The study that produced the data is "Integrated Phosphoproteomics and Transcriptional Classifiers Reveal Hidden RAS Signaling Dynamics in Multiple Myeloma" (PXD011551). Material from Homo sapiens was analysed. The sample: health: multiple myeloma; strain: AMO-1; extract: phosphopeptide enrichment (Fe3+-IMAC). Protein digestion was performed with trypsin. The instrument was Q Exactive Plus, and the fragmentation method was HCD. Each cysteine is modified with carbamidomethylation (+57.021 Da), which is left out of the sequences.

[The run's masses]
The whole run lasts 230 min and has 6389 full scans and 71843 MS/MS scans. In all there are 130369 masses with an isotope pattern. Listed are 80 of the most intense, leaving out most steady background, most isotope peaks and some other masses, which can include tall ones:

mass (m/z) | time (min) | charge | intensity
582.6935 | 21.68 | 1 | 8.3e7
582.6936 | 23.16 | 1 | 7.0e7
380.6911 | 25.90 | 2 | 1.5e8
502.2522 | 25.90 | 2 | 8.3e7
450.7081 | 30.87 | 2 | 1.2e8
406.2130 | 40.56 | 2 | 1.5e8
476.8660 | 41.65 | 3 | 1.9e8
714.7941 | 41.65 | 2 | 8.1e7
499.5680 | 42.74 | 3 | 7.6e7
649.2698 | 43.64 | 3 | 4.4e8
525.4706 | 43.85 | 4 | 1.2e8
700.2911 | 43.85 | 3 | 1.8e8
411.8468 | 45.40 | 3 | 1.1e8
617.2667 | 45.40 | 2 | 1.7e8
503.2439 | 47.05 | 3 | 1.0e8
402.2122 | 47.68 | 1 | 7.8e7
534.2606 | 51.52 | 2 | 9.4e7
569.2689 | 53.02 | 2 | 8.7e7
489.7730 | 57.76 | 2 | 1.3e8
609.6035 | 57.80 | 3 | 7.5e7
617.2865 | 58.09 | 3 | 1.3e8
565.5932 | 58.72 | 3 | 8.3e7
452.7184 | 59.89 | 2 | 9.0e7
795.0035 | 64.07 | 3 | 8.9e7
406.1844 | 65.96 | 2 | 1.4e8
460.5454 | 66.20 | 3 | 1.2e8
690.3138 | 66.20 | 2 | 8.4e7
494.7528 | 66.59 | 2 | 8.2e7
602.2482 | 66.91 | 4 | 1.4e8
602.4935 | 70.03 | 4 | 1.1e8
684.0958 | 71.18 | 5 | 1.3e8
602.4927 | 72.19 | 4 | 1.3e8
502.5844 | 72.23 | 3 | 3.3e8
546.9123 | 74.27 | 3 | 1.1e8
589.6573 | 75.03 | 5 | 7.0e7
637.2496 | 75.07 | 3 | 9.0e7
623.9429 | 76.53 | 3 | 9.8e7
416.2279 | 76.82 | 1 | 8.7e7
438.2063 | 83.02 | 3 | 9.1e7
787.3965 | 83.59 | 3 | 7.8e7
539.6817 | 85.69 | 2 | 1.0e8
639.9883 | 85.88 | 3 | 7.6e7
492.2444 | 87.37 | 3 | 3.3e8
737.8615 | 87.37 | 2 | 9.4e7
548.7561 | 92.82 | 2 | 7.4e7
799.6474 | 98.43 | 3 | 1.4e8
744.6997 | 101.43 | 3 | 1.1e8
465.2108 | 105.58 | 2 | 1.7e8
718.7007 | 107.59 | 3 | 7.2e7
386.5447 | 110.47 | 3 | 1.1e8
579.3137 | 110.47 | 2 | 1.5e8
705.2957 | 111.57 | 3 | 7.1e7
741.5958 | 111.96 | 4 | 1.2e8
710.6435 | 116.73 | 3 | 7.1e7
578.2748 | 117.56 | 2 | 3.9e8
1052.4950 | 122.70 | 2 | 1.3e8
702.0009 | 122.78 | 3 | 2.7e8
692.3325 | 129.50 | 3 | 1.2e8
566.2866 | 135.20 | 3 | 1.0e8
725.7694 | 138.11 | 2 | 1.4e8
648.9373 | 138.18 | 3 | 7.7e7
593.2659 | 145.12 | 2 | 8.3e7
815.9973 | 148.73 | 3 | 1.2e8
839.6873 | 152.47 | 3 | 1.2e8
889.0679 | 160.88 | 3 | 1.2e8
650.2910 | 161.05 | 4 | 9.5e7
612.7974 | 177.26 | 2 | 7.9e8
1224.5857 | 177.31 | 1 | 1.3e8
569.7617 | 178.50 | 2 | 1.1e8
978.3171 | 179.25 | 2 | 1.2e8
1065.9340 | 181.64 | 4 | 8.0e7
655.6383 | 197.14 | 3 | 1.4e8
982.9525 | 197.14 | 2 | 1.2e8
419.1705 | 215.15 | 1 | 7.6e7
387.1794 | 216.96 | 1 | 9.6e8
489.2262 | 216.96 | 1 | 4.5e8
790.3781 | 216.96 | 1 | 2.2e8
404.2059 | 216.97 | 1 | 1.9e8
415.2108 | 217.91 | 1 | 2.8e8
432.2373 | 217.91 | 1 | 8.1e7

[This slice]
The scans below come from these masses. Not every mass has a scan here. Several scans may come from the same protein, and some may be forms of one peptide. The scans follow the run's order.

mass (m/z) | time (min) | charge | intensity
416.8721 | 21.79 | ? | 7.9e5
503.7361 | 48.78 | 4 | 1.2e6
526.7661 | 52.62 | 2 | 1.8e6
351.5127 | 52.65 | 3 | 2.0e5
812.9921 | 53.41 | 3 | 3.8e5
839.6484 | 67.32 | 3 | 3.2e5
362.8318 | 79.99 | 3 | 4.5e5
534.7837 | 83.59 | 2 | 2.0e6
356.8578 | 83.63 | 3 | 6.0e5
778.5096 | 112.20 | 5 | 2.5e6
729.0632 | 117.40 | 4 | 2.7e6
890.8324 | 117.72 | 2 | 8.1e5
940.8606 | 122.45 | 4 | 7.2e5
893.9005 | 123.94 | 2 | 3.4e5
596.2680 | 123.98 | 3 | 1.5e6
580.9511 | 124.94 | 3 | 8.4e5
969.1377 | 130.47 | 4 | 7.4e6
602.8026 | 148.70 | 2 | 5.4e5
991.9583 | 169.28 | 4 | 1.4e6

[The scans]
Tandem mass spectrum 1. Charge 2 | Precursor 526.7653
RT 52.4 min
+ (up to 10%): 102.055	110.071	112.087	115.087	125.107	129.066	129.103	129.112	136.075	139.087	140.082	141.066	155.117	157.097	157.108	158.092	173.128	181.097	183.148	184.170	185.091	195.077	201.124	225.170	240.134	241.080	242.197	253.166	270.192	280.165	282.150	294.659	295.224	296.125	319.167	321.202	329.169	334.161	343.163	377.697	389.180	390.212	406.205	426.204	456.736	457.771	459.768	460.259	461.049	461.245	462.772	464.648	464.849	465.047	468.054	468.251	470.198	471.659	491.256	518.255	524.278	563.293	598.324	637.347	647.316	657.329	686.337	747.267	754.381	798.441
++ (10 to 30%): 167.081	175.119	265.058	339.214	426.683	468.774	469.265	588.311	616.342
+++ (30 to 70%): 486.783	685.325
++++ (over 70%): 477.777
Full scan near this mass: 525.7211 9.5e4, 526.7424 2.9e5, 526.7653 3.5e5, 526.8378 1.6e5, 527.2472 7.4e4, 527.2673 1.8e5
First choice: S(ph)LRLPSGSR (almost certain, 98%)
Matched peaks:
175.119 y1
406.205 y4
616.342 y6
157.108 y1-H2O
158.092 y1-NH3
389.180 y4-NH3
339.214 b3-H3PO4
477.777 p-H3PO4(2+)
518.255 p-NH3(2+)
112.087 immonium R-NH3
129.112 immonium R

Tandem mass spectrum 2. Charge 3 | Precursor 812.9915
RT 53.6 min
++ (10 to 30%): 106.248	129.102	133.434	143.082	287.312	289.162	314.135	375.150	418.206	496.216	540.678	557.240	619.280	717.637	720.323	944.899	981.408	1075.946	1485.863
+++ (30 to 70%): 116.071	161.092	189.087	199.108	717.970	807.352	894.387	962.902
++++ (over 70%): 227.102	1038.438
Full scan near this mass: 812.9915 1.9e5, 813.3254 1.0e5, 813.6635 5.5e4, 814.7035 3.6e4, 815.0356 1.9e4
First choice: STPESGDSDKES(ph)VGSSSTSNEGGR (less likely, 30%) / STPESGDS(ph)DKESVGSSSTSNEGGR (less likely, 30%) / STPES(ph)GDSDKESVGSSSTSNEGGR (less likely, 25%)
Matched peaks (best match):
289.162 y3
418.206 y4
619.280 y6
720.323 y7
807.352 y8
894.387 y9
981.408 y10
1038.438 y11
189.087 b2
962.902 y20-H3PO4(2+)
1075.946 y22-H3PO4(2+)
161.092 a2
199.108 internal TP
227.102 internal PE
314.135 internal PES

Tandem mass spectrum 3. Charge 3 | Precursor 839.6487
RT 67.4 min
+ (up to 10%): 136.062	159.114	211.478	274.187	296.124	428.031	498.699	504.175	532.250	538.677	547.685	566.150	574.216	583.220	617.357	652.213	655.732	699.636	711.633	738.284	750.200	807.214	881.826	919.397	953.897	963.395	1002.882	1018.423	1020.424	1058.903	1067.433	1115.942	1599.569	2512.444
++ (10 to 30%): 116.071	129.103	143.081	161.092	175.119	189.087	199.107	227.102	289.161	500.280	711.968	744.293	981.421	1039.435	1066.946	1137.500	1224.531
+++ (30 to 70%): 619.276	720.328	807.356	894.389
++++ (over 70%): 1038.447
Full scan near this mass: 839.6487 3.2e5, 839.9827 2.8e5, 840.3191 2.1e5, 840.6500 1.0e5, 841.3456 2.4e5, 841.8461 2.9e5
First choice: STPES(ph)GDS(ph)DKESVGSSSTSNEGGR (highly likely, 90%) / STPES(ph)GDSDKES(ph)VGSSSTSNEGGR (less likely, 5%)
Matched peaks (best match):
175.119 y1
289.161 y3
532.250 y5
619.276 y6
720.328 y7
807.356 y8
894.389 y9
981.421 y10
1038.447 y11
1137.500 y12
1224.531 y13
189.087 b2
1020.424 y11-H2O
919.397 y19-H3PO4(2+)
1002.882 y20-H3PO4(2+)
1115.942 y22-H3PO4(2+)
161.092 a2
199.107 internal TP
227.102 internal PE
566.150 internal PES(ph)GD

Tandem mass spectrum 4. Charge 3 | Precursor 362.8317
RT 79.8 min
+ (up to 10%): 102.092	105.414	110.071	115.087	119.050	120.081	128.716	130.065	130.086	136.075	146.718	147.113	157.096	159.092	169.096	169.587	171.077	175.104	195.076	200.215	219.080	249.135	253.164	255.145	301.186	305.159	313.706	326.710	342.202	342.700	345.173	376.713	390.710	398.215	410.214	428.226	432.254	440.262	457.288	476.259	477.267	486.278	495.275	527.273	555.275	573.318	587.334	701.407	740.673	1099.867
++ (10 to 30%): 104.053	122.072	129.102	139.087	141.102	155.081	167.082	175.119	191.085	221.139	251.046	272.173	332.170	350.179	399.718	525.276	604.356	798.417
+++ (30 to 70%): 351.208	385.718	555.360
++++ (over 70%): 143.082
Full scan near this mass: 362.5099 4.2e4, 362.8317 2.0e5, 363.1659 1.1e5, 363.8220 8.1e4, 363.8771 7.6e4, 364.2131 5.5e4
First choice: SMS(ph)PFRGPK (almost certain, 99%)
Matched peaks:
147.113 y1
301.186 y3
457.288 y4
604.356 y5
701.407 y6
351.208 y6(2+)
219.080 b2
129.102 y1-H2O
130.086 y1-NH3
440.262 y4-NH3
587.334 y5-NH3
385.718 y7-H3PO4(2+)
191.085 a2
104.053 immonium M
120.081 immonium F

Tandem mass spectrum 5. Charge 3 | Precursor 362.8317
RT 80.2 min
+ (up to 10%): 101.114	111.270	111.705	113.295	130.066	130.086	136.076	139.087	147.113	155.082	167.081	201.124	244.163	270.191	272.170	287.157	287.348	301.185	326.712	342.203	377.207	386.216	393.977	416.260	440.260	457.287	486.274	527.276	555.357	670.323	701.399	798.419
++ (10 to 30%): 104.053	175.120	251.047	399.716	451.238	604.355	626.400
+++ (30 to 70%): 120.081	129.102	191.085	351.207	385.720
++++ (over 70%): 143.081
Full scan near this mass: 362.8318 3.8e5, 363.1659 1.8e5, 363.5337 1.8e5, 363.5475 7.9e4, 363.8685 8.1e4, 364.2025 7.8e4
The same precursor as scan 4 and at about the same time. The peaks in common include that scan's y1, y3, y4, y5, y6 and y6(2+).
First choice: SMS(ph)PFRGPK (almost certain, 99%)
Matched peaks:
147.113 y1
244.163 y2
301.185 y3
457.287 y4
604.355 y5
701.399 y6
351.207 y6(2+)
129.102 y1-H2O
130.086 y1-NH3
440.260 y4-NH3
385.720 y7-H3PO4(2+)
451.238 y8-H3PO4(2+)
191.085 a2
155.082 internal GP
104.053 immonium M
120.081 immonium F

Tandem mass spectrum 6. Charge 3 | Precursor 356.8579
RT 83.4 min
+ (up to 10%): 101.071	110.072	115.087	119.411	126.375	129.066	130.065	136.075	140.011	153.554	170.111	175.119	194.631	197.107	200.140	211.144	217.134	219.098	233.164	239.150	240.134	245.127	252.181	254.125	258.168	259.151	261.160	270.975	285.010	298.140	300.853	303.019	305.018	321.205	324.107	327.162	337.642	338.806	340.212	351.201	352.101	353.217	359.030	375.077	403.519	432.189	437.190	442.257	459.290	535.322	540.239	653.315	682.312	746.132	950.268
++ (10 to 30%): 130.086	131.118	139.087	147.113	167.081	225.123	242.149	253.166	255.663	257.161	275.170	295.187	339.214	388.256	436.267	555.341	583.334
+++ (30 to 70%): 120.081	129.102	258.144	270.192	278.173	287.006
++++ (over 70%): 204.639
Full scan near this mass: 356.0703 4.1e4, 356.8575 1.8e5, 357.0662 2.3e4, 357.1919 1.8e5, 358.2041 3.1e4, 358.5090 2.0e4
First choice: LRS(ph)PFLQK (almost certain, 99%)
Matched peaks:
147.113 y1
275.170 y2
388.256 y3
194.631 y3(2+)
535.322 y4
270.192 b2
437.190 b3
219.098 b3(2+)
129.102 y1-H2O
130.086 y1-NH3
257.161 y2-H2O
258.144 y2-NH3
351.201 y6-H3PO4(2+)
252.181 b2-H2O
253.166 b2-NH3
339.214 b3-H3PO4
170.111 b3-H3PO4(2+)
436.267 b4-H3PO4
583.334 b5-H3PO4
101.071 immonium Q
120.081 immonium F

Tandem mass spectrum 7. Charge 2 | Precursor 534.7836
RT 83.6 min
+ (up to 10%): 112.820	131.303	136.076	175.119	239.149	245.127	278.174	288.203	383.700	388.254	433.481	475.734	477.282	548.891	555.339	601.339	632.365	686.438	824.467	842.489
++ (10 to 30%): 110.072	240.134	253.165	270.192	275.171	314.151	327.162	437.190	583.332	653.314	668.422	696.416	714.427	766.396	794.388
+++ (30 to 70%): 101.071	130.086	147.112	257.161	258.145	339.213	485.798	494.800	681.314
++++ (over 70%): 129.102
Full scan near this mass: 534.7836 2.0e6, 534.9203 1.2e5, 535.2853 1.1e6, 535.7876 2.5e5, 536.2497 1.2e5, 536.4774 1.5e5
The same neutral mass as scan 6, at another charge and at about the same time. Shared peaks include that scan's b2, b3, y1, y2 and y3.
First choice: LRS(ph)PFLQK (almost certain, 99%)
Matched peaks:
147.112 y1
275.171 y2
388.254 y3
270.192 b2
437.190 b3
681.314 b5
794.388 b6
129.102 y1-H2O
130.086 y1-NH3
257.161 y2-H2O
258.145 y2-NH3
253.165 b2-NH3
339.213 b3-H3PO4
583.332 b5-H3PO4
696.416 b6-H3PO4
653.314 a5
766.396 a6
485.798 p-H3PO4(2+)
245.127 internal PF
101.071 immonium Q

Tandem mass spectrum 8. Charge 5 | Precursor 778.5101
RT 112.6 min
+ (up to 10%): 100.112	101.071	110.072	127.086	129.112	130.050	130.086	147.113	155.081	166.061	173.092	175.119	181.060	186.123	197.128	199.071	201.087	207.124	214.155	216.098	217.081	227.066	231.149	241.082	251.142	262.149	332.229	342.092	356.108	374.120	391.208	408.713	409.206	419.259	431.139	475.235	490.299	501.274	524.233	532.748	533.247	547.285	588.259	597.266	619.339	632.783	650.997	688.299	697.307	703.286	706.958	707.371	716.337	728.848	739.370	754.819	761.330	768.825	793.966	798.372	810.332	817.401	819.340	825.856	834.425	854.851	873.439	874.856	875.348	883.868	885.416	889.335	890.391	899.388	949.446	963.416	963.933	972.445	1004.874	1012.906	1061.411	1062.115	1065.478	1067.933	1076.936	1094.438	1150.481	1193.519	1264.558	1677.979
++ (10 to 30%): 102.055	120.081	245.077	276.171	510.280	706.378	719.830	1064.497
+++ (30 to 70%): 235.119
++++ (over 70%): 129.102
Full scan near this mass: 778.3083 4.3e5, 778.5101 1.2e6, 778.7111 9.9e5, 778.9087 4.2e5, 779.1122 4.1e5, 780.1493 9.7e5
First choice: FKPHPS(ph)NMM(ox)SKLS(ph)SEDEEEDEAEDDQSEASGKK as its M+1 isotope (less likely, 15%) / FKPHPS(ph)NMM(ox)S(ph)KLSSEDEEEDEAEDDQSEASGKK as its M+1 isotope (less likely, 15%) / FKPHPS(ph)NMM(ox)SKLSS(ph)EDEEEDEAEDDQSEASGKK as its M+1 isotope (less likely, 15%) / FKPHPS(ph)NM(ox)MS(ph)KLSSEDEEEDEAEDDQSEASGKK as its M+1 isotope (less likely, 15%)
Matched peaks (best match):
147.113 y1
332.229 y3
419.259 y4
490.299 y5
619.339 y6
706.378 y7
834.425 y8
949.446 y9
475.235 y9(2+)
1064.497 y10
532.748 y10(2+)
1193.519 y11
597.266 y11(2+)
1264.558 y12
632.783 y12(2+)
697.307 y13(2+)
754.819 y14(2+)
819.340 y15(2+)
883.868 y16(2+)
276.171 b2
510.280 b4
874.856 b14(2+)
1061.411 b17(2+)
793.966 b19(3+)
129.102 y1-H2O
130.086 y1-NH3
817.401 y8-NH3
408.713 y8-H2O(2+)
409.206 y8-NH3(2+)
524.233 y10-NH3(2+)
588.259 y11-H2O(2+)
688.299 y13-H2O(2+)
810.332 y15-H2O(2+)
875.348 y16-NH3(2+)
825.856 b14-H3PO4(2+)
890.391 b15-H3PO4(2+)
1076.936 b18-H3PO4(2+)
216.098 internal ASG
356.108 internal EDE-H2O
374.120 internal EDE
431.139 internal AEDD
101.071 immonium Q
102.055 immonium E
110.072 immonium H
120.081 immonium F
533.247 y10(2+) isotope

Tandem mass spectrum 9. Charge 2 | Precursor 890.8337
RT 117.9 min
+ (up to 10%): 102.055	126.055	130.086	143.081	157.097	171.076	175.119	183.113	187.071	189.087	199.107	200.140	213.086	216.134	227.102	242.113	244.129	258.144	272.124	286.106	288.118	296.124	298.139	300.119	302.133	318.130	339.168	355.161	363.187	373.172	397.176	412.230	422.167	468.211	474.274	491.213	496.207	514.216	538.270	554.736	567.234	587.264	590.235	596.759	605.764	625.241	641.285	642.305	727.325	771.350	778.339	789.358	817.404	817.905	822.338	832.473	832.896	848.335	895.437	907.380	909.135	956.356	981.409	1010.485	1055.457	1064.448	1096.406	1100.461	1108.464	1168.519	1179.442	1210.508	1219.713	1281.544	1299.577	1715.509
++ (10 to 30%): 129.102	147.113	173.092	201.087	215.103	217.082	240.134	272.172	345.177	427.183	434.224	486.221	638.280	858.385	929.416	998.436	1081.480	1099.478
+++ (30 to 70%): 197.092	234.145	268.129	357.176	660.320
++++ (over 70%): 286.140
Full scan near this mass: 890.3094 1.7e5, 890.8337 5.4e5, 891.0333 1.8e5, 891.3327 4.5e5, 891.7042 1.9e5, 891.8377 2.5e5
First choice: (ac)-ATAAETS(ph)AS(ph)EPEAESK (highly likely, 90%) / (ac)-ATAAET(ph)SAS(ph)EPEAESK (less likely, 10%)
Matched peaks (best match):
147.113 y1
234.145 y2
363.187 y3
434.224 y4
660.320 y6
789.358 y7
956.356 y8
215.103 b2
286.140 b3
357.176 b4
486.221 b5
587.264 b6
129.102 y1-H2O
130.086 y1-NH3
216.134 y2-H2O
345.177 y3-H2O
642.305 y6-H2O
771.350 y7-H2O
858.385 y8-H3PO4
929.416 y9-H3PO4
197.092 b2-H2O
268.129 b3-H2O
339.168 b4-H2O
468.211 b5-H2O
727.325 b8-H3PO4
258.144 a3
143.081 internal AA
173.092 internal TA
189.087 internal ES-CO
199.107 internal EP-CO
201.087 internal AE
217.082 internal ES
227.102 internal EP
244.129 internal TAA
272.124 internal AAE
288.118 internal AES
298.139 internal PEA
302.133 internal AET
373.172 internal TAAE
427.183 internal EPEA
514.216 internal PEAES
102.055 immonium E

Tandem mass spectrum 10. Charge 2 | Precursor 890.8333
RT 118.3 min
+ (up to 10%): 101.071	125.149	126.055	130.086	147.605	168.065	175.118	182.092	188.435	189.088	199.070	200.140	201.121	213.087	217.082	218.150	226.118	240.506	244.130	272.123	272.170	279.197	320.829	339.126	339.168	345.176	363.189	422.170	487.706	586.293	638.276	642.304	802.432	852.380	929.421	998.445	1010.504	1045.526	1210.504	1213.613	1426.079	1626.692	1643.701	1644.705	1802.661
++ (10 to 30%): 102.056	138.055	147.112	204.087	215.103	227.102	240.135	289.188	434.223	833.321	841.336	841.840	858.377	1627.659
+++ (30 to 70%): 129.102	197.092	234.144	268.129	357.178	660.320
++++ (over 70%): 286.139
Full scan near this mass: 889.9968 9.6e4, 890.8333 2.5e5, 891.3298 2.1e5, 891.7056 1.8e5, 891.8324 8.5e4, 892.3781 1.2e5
The same precursor as scan 9 and at about the same time. The peaks in common include that scan's b2, b3, b4, y1, y2, y3, y4 and y6.
First choice: (ac)-ATAAETS(ph)AS(ph)EPEAESK (about even, 55%) / (ac)-ATAAET(ph)SAS(ph)EPEAESK (about even, 45%)
Matched peaks (best match):
147.112 y1
234.144 y2
363.189 y3
434.223 y4
660.320 y6
215.103 b2
286.139 b3
357.178 b4
129.102 y1-H2O
130.086 y1-NH3
345.176 y3-H2O
642.304 y6-H2O
858.377 y8-H3PO4
929.421 y9-H3PO4
197.092 b2-H2O
268.129 b3-H2O
339.168 b4-H2O
841.840 p-H3PO4(2+)
189.088 internal ES-CO
199.070 internal ES-H2O
217.082 internal ES
226.118 internal TAA-H2O
227.102 internal EP
244.130 internal TAA
272.123 internal AAE
102.056 immonium E

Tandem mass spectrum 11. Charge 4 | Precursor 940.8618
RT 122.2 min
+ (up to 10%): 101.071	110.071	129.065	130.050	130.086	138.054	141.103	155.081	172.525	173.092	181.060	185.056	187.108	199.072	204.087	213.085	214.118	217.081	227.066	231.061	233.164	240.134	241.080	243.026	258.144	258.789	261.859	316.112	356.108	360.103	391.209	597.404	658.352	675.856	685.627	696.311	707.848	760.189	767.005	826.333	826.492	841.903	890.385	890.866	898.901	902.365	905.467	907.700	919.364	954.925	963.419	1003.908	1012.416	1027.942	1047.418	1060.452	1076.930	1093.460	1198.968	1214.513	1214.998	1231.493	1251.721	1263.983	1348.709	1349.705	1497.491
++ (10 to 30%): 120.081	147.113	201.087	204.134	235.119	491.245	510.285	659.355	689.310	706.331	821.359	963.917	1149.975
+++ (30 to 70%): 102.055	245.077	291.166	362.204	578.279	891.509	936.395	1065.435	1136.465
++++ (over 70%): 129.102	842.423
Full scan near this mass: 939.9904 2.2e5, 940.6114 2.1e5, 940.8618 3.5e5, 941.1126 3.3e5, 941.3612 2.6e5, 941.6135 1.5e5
First choice: FKPHPSNMM(ox)SKLS(ph)S(ph)EDEEEDEAEDDQSEASGK as its M+1 isotope (less likely, 25%) / FKPHPSNM(ox)MSKLS(ph)S(ph)EDEEEDEAEDDQSEASGK as its M+1 isotope (less likely, 20%) / FKPHPS(ph)NM(ox)MS(ph)KLSSEDEEEDEAEDDQSEASGK as its M+1 isotope (less likely, 15%) / FKPHPSNM(ox)MS(ph)KLS(ph)SEDEEEDEAEDDQSEASGK as its M+1 isotope (less likely, 15%)
Matched peaks (best match):
147.113 y1
204.134 y2
291.166 y3
362.204 y4
491.245 y5
578.279 y6
706.331 y7
821.359 y8
936.395 y9
1065.435 y10
1136.465 y11
510.285 b4
707.848 b12(2+)
129.102 y1-H2O
130.086 y1-NH3
187.108 y2-NH3
173.092 y4-NH3(2+)
689.310 y7-NH3
919.364 y9-NH3
1047.418 y10-H2O
890.385 b15-H3PO4(2+)
1012.416 b17-H3PO4(2+)
1076.930 b18-H3PO4(2+)
1198.968 b20-H3PO4(2+)
199.072 internal SE-H2O
201.087 internal EA
217.081 internal SE
227.066 internal ED-H2O
231.061 internal DD
235.119 internal PH
245.077 internal ED
316.112 internal DEA
360.103 internal EDD
101.071 immonium Q
102.055 immonium E
110.071 immonium H
120.081 immonium F

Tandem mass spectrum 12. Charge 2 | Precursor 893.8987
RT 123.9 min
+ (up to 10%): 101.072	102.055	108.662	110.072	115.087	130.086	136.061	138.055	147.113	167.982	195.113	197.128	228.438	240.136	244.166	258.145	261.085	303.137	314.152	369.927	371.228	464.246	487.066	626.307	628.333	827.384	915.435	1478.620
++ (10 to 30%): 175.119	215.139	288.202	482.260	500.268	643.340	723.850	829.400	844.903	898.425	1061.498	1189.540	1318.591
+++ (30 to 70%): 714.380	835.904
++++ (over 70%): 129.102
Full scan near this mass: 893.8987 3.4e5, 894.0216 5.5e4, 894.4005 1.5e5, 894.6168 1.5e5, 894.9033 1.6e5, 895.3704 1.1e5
First choice: ELKEQYS(ph)DAPEEIR (almost certain, 99%)
Matched peaks:
175.119 y1
288.202 y2
643.340 y5
714.380 y6
829.400 y7
371.228 b3
500.268 b4
628.333 b5
626.307 y5-NH3
898.425 y8-H3PO4
1061.498 y9-H3PO4
1189.540 y10-H3PO4
1318.591 y11-H3PO4
723.850 y12-H3PO4(2+)
482.260 b4-H2O
102.055 a1
215.139 a2
844.903 p-H3PO4(2+)
240.136 internal KE-H2O
258.145 internal KE
101.072 immonium Q

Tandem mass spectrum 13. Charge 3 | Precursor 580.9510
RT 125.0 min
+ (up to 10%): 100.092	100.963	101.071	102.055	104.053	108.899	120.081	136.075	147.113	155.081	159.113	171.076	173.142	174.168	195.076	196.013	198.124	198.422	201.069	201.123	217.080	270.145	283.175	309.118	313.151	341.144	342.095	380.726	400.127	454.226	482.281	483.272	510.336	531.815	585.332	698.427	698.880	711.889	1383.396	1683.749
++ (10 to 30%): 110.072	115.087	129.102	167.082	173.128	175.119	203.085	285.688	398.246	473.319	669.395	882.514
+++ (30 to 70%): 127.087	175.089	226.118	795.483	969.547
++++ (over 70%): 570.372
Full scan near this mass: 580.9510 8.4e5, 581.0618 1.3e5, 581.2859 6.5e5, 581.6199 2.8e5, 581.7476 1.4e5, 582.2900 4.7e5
First choice: AMS(ph)TTSISSPQPGKLR (about even, 45%) / AMST(ph)TSISSPQPGKLR (less likely, 35%) / AMSTT(ph)SISSPQPGKLR (less likely, 15%)
Matched peaks (best match):
175.119 y1
473.319 y4
570.372 y5
285.688 y5(2+)
698.427 y6
795.483 y7
398.246 y7(2+)
882.514 y8
969.547 y9
585.332 y11(2+)
203.085 b2
175.089 a2
127.087 internal PG-CO
155.081 internal PG
173.128 internal SI-CO
198.124 internal PQ-CO
201.123 internal SI
226.118 internal PQ
283.175 internal PGK
313.151 internal SPQ
101.071 immonium Q
104.053 immonium M

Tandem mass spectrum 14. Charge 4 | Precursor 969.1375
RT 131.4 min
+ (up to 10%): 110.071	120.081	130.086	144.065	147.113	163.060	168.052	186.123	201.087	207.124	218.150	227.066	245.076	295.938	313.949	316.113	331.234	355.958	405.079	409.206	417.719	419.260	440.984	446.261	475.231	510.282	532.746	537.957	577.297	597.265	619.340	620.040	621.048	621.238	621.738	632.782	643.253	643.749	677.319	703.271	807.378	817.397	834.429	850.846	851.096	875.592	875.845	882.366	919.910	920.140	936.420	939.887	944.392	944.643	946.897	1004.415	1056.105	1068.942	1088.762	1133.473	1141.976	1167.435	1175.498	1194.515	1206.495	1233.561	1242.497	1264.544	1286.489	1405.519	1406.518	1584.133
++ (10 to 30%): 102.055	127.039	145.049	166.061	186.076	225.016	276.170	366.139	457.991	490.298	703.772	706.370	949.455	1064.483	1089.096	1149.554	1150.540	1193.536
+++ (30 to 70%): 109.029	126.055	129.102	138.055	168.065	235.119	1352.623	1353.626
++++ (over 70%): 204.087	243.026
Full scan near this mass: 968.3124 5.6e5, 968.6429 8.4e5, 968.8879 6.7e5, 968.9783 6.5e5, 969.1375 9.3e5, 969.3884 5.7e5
First choice: FKPHPS(ph)NMMS(ph)KLSSEDEEEDEAEDDQSEASGKK as its M+2 isotope (less likely, 20%) / FKPHPSNMMS(ph)KLS(ph)SEDEEEDEAEDDQSEASGKK as its M+2 isotope (less likely, 20%) / FKPHPSNMMS(ph)KLSS(ph)EDEEEDEAEDDQSEASGKK as its M+2 isotope (less likely, 15%) / FKPHPS(ph)NMMSKLS(ph)SEDEEEDEAEDDQSEASGKK as its M+2 isotope (less likely, 15%)
Matched peaks (best match):
147.113 y1
419.260 y4
490.298 y5
619.340 y6
706.370 y7
834.429 y8
417.719 y8(2+)
949.455 y9
475.231 y9(2+)
1064.483 y10
532.746 y10(2+)
1193.536 y11
597.265 y11(2+)
632.782 y12(2+)
276.170 b2
510.282 b4
129.102 y1-H2O
130.086 y1-NH3
817.397 y8-NH3
409.206 y8-NH3(2+)
1004.415 b17-H3PO4(2+)
1068.942 b18-H3PO4(2+)
102.055 immonium E
110.071 immonium H
120.081 immonium F

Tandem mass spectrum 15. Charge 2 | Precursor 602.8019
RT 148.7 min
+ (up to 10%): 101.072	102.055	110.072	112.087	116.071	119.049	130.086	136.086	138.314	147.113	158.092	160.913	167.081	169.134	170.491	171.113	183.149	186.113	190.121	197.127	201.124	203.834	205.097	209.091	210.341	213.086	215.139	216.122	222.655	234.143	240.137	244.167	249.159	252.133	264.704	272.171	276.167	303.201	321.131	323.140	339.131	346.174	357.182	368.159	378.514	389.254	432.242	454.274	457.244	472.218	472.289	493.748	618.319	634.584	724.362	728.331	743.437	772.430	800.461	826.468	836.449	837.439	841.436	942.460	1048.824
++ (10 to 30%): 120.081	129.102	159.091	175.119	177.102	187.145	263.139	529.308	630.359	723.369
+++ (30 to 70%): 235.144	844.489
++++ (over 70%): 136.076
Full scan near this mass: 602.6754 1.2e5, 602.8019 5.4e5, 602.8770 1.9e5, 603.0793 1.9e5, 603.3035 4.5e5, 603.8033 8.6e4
First choice: YVTLTGT(ph)ITR (highly likely, 95%)
Matched peaks:
175.119 y1
276.167 y2
389.254 y3
728.331 y6
942.460 y8
263.139 b2
158.092 y1-NH3
472.289 y4-H3PO4
529.308 y5-H3PO4
630.359 y6-H3PO4
743.437 y7-H3PO4
844.489 y8-H3PO4
346.174 b3-H2O
235.144 a2
187.145 internal TL-CO
197.127 internal TL-H2O
201.124 internal VT
215.139 internal TL
112.087 immonium R-NH3
136.076 immonium Y

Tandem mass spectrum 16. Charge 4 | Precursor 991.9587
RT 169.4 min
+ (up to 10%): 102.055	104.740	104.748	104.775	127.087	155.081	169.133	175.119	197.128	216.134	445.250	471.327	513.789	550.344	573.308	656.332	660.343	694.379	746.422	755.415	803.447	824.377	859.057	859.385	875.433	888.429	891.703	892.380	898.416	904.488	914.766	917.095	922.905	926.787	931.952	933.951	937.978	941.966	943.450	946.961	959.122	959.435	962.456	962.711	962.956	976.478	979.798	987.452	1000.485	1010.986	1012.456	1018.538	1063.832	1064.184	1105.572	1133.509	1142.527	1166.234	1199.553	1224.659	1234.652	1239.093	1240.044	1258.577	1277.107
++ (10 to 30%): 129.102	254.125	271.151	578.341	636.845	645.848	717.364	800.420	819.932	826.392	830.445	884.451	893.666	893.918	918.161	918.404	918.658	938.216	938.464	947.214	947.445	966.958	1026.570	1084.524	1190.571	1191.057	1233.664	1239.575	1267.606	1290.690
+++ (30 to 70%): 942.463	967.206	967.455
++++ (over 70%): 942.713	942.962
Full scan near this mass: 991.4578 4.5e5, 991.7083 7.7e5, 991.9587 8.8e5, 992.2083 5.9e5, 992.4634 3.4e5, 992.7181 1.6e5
First choice: no reliable match

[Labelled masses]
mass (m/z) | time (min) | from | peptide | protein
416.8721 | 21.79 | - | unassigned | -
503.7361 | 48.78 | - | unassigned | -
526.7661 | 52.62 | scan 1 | S(ph)LRLPSGSR | -
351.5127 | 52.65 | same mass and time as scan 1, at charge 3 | S(ph)LRLPSGSR | -
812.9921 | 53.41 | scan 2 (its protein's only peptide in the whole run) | STPESGDSDKES(ph)VGSSSTSNEGGR (site uncertain) | OTUD7B (rests on one peptide)
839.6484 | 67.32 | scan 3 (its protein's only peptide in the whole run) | STPES(ph)GDS(ph)DKESVGSSSTSNEGGR (site uncertain) | OTUD7B (rests on one peptide)
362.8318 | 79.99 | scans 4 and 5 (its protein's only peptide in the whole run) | SMS(ph)PFRGPK | PKMYT1 (rests on one peptide)
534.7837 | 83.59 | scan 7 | LRS(ph)PFLQK | DBNL
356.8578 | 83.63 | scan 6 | LRS(ph)PFLQK | DBNL
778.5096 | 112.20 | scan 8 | FKPHPS(ph)NMM(ox)SKLS(ph)SEDEEEDEAEDDQSEASGKK as its M+1 isotope (only a guess) | NGDN, if the peptide is right
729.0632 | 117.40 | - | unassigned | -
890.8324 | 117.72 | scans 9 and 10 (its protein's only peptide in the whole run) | (ac)-ATAAETS(ph)AS(ph)EPEAESK (site uncertain) | SART3 (rests on one peptide)
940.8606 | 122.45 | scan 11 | FKPHPSNMM(ox)SKLS(ph)S(ph)EDEEEDEAEDDQSEASGK as its M+1 isotope (only a guess) | NGDN, if the peptide is right
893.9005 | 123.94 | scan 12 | ELKEQYS(ph)DAPEEIR | NGDN
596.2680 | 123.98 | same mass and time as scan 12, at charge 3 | ELKEQYS(ph)DAPEEIR | NGDN
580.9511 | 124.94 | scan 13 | AMS(ph)TTSISSPQPGKLR (site uncertain) | DBNL
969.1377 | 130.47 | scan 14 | FKPHPS(ph)NMMS(ph)KLSSEDEEEDEAEDDQSEASGKK as its M+2 isotope (only a guess) | NGDN, if the peptide is right
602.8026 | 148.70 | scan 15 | YVTLTGT(ph)ITR | TMEM169
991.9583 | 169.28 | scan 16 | unassigned | -

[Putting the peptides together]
- Scans 6, 7 and 13: 2 peptides of Drebrin-like protein (DBNL, Q9UJU6). These scans cover residues 267-288 of its 430 residues.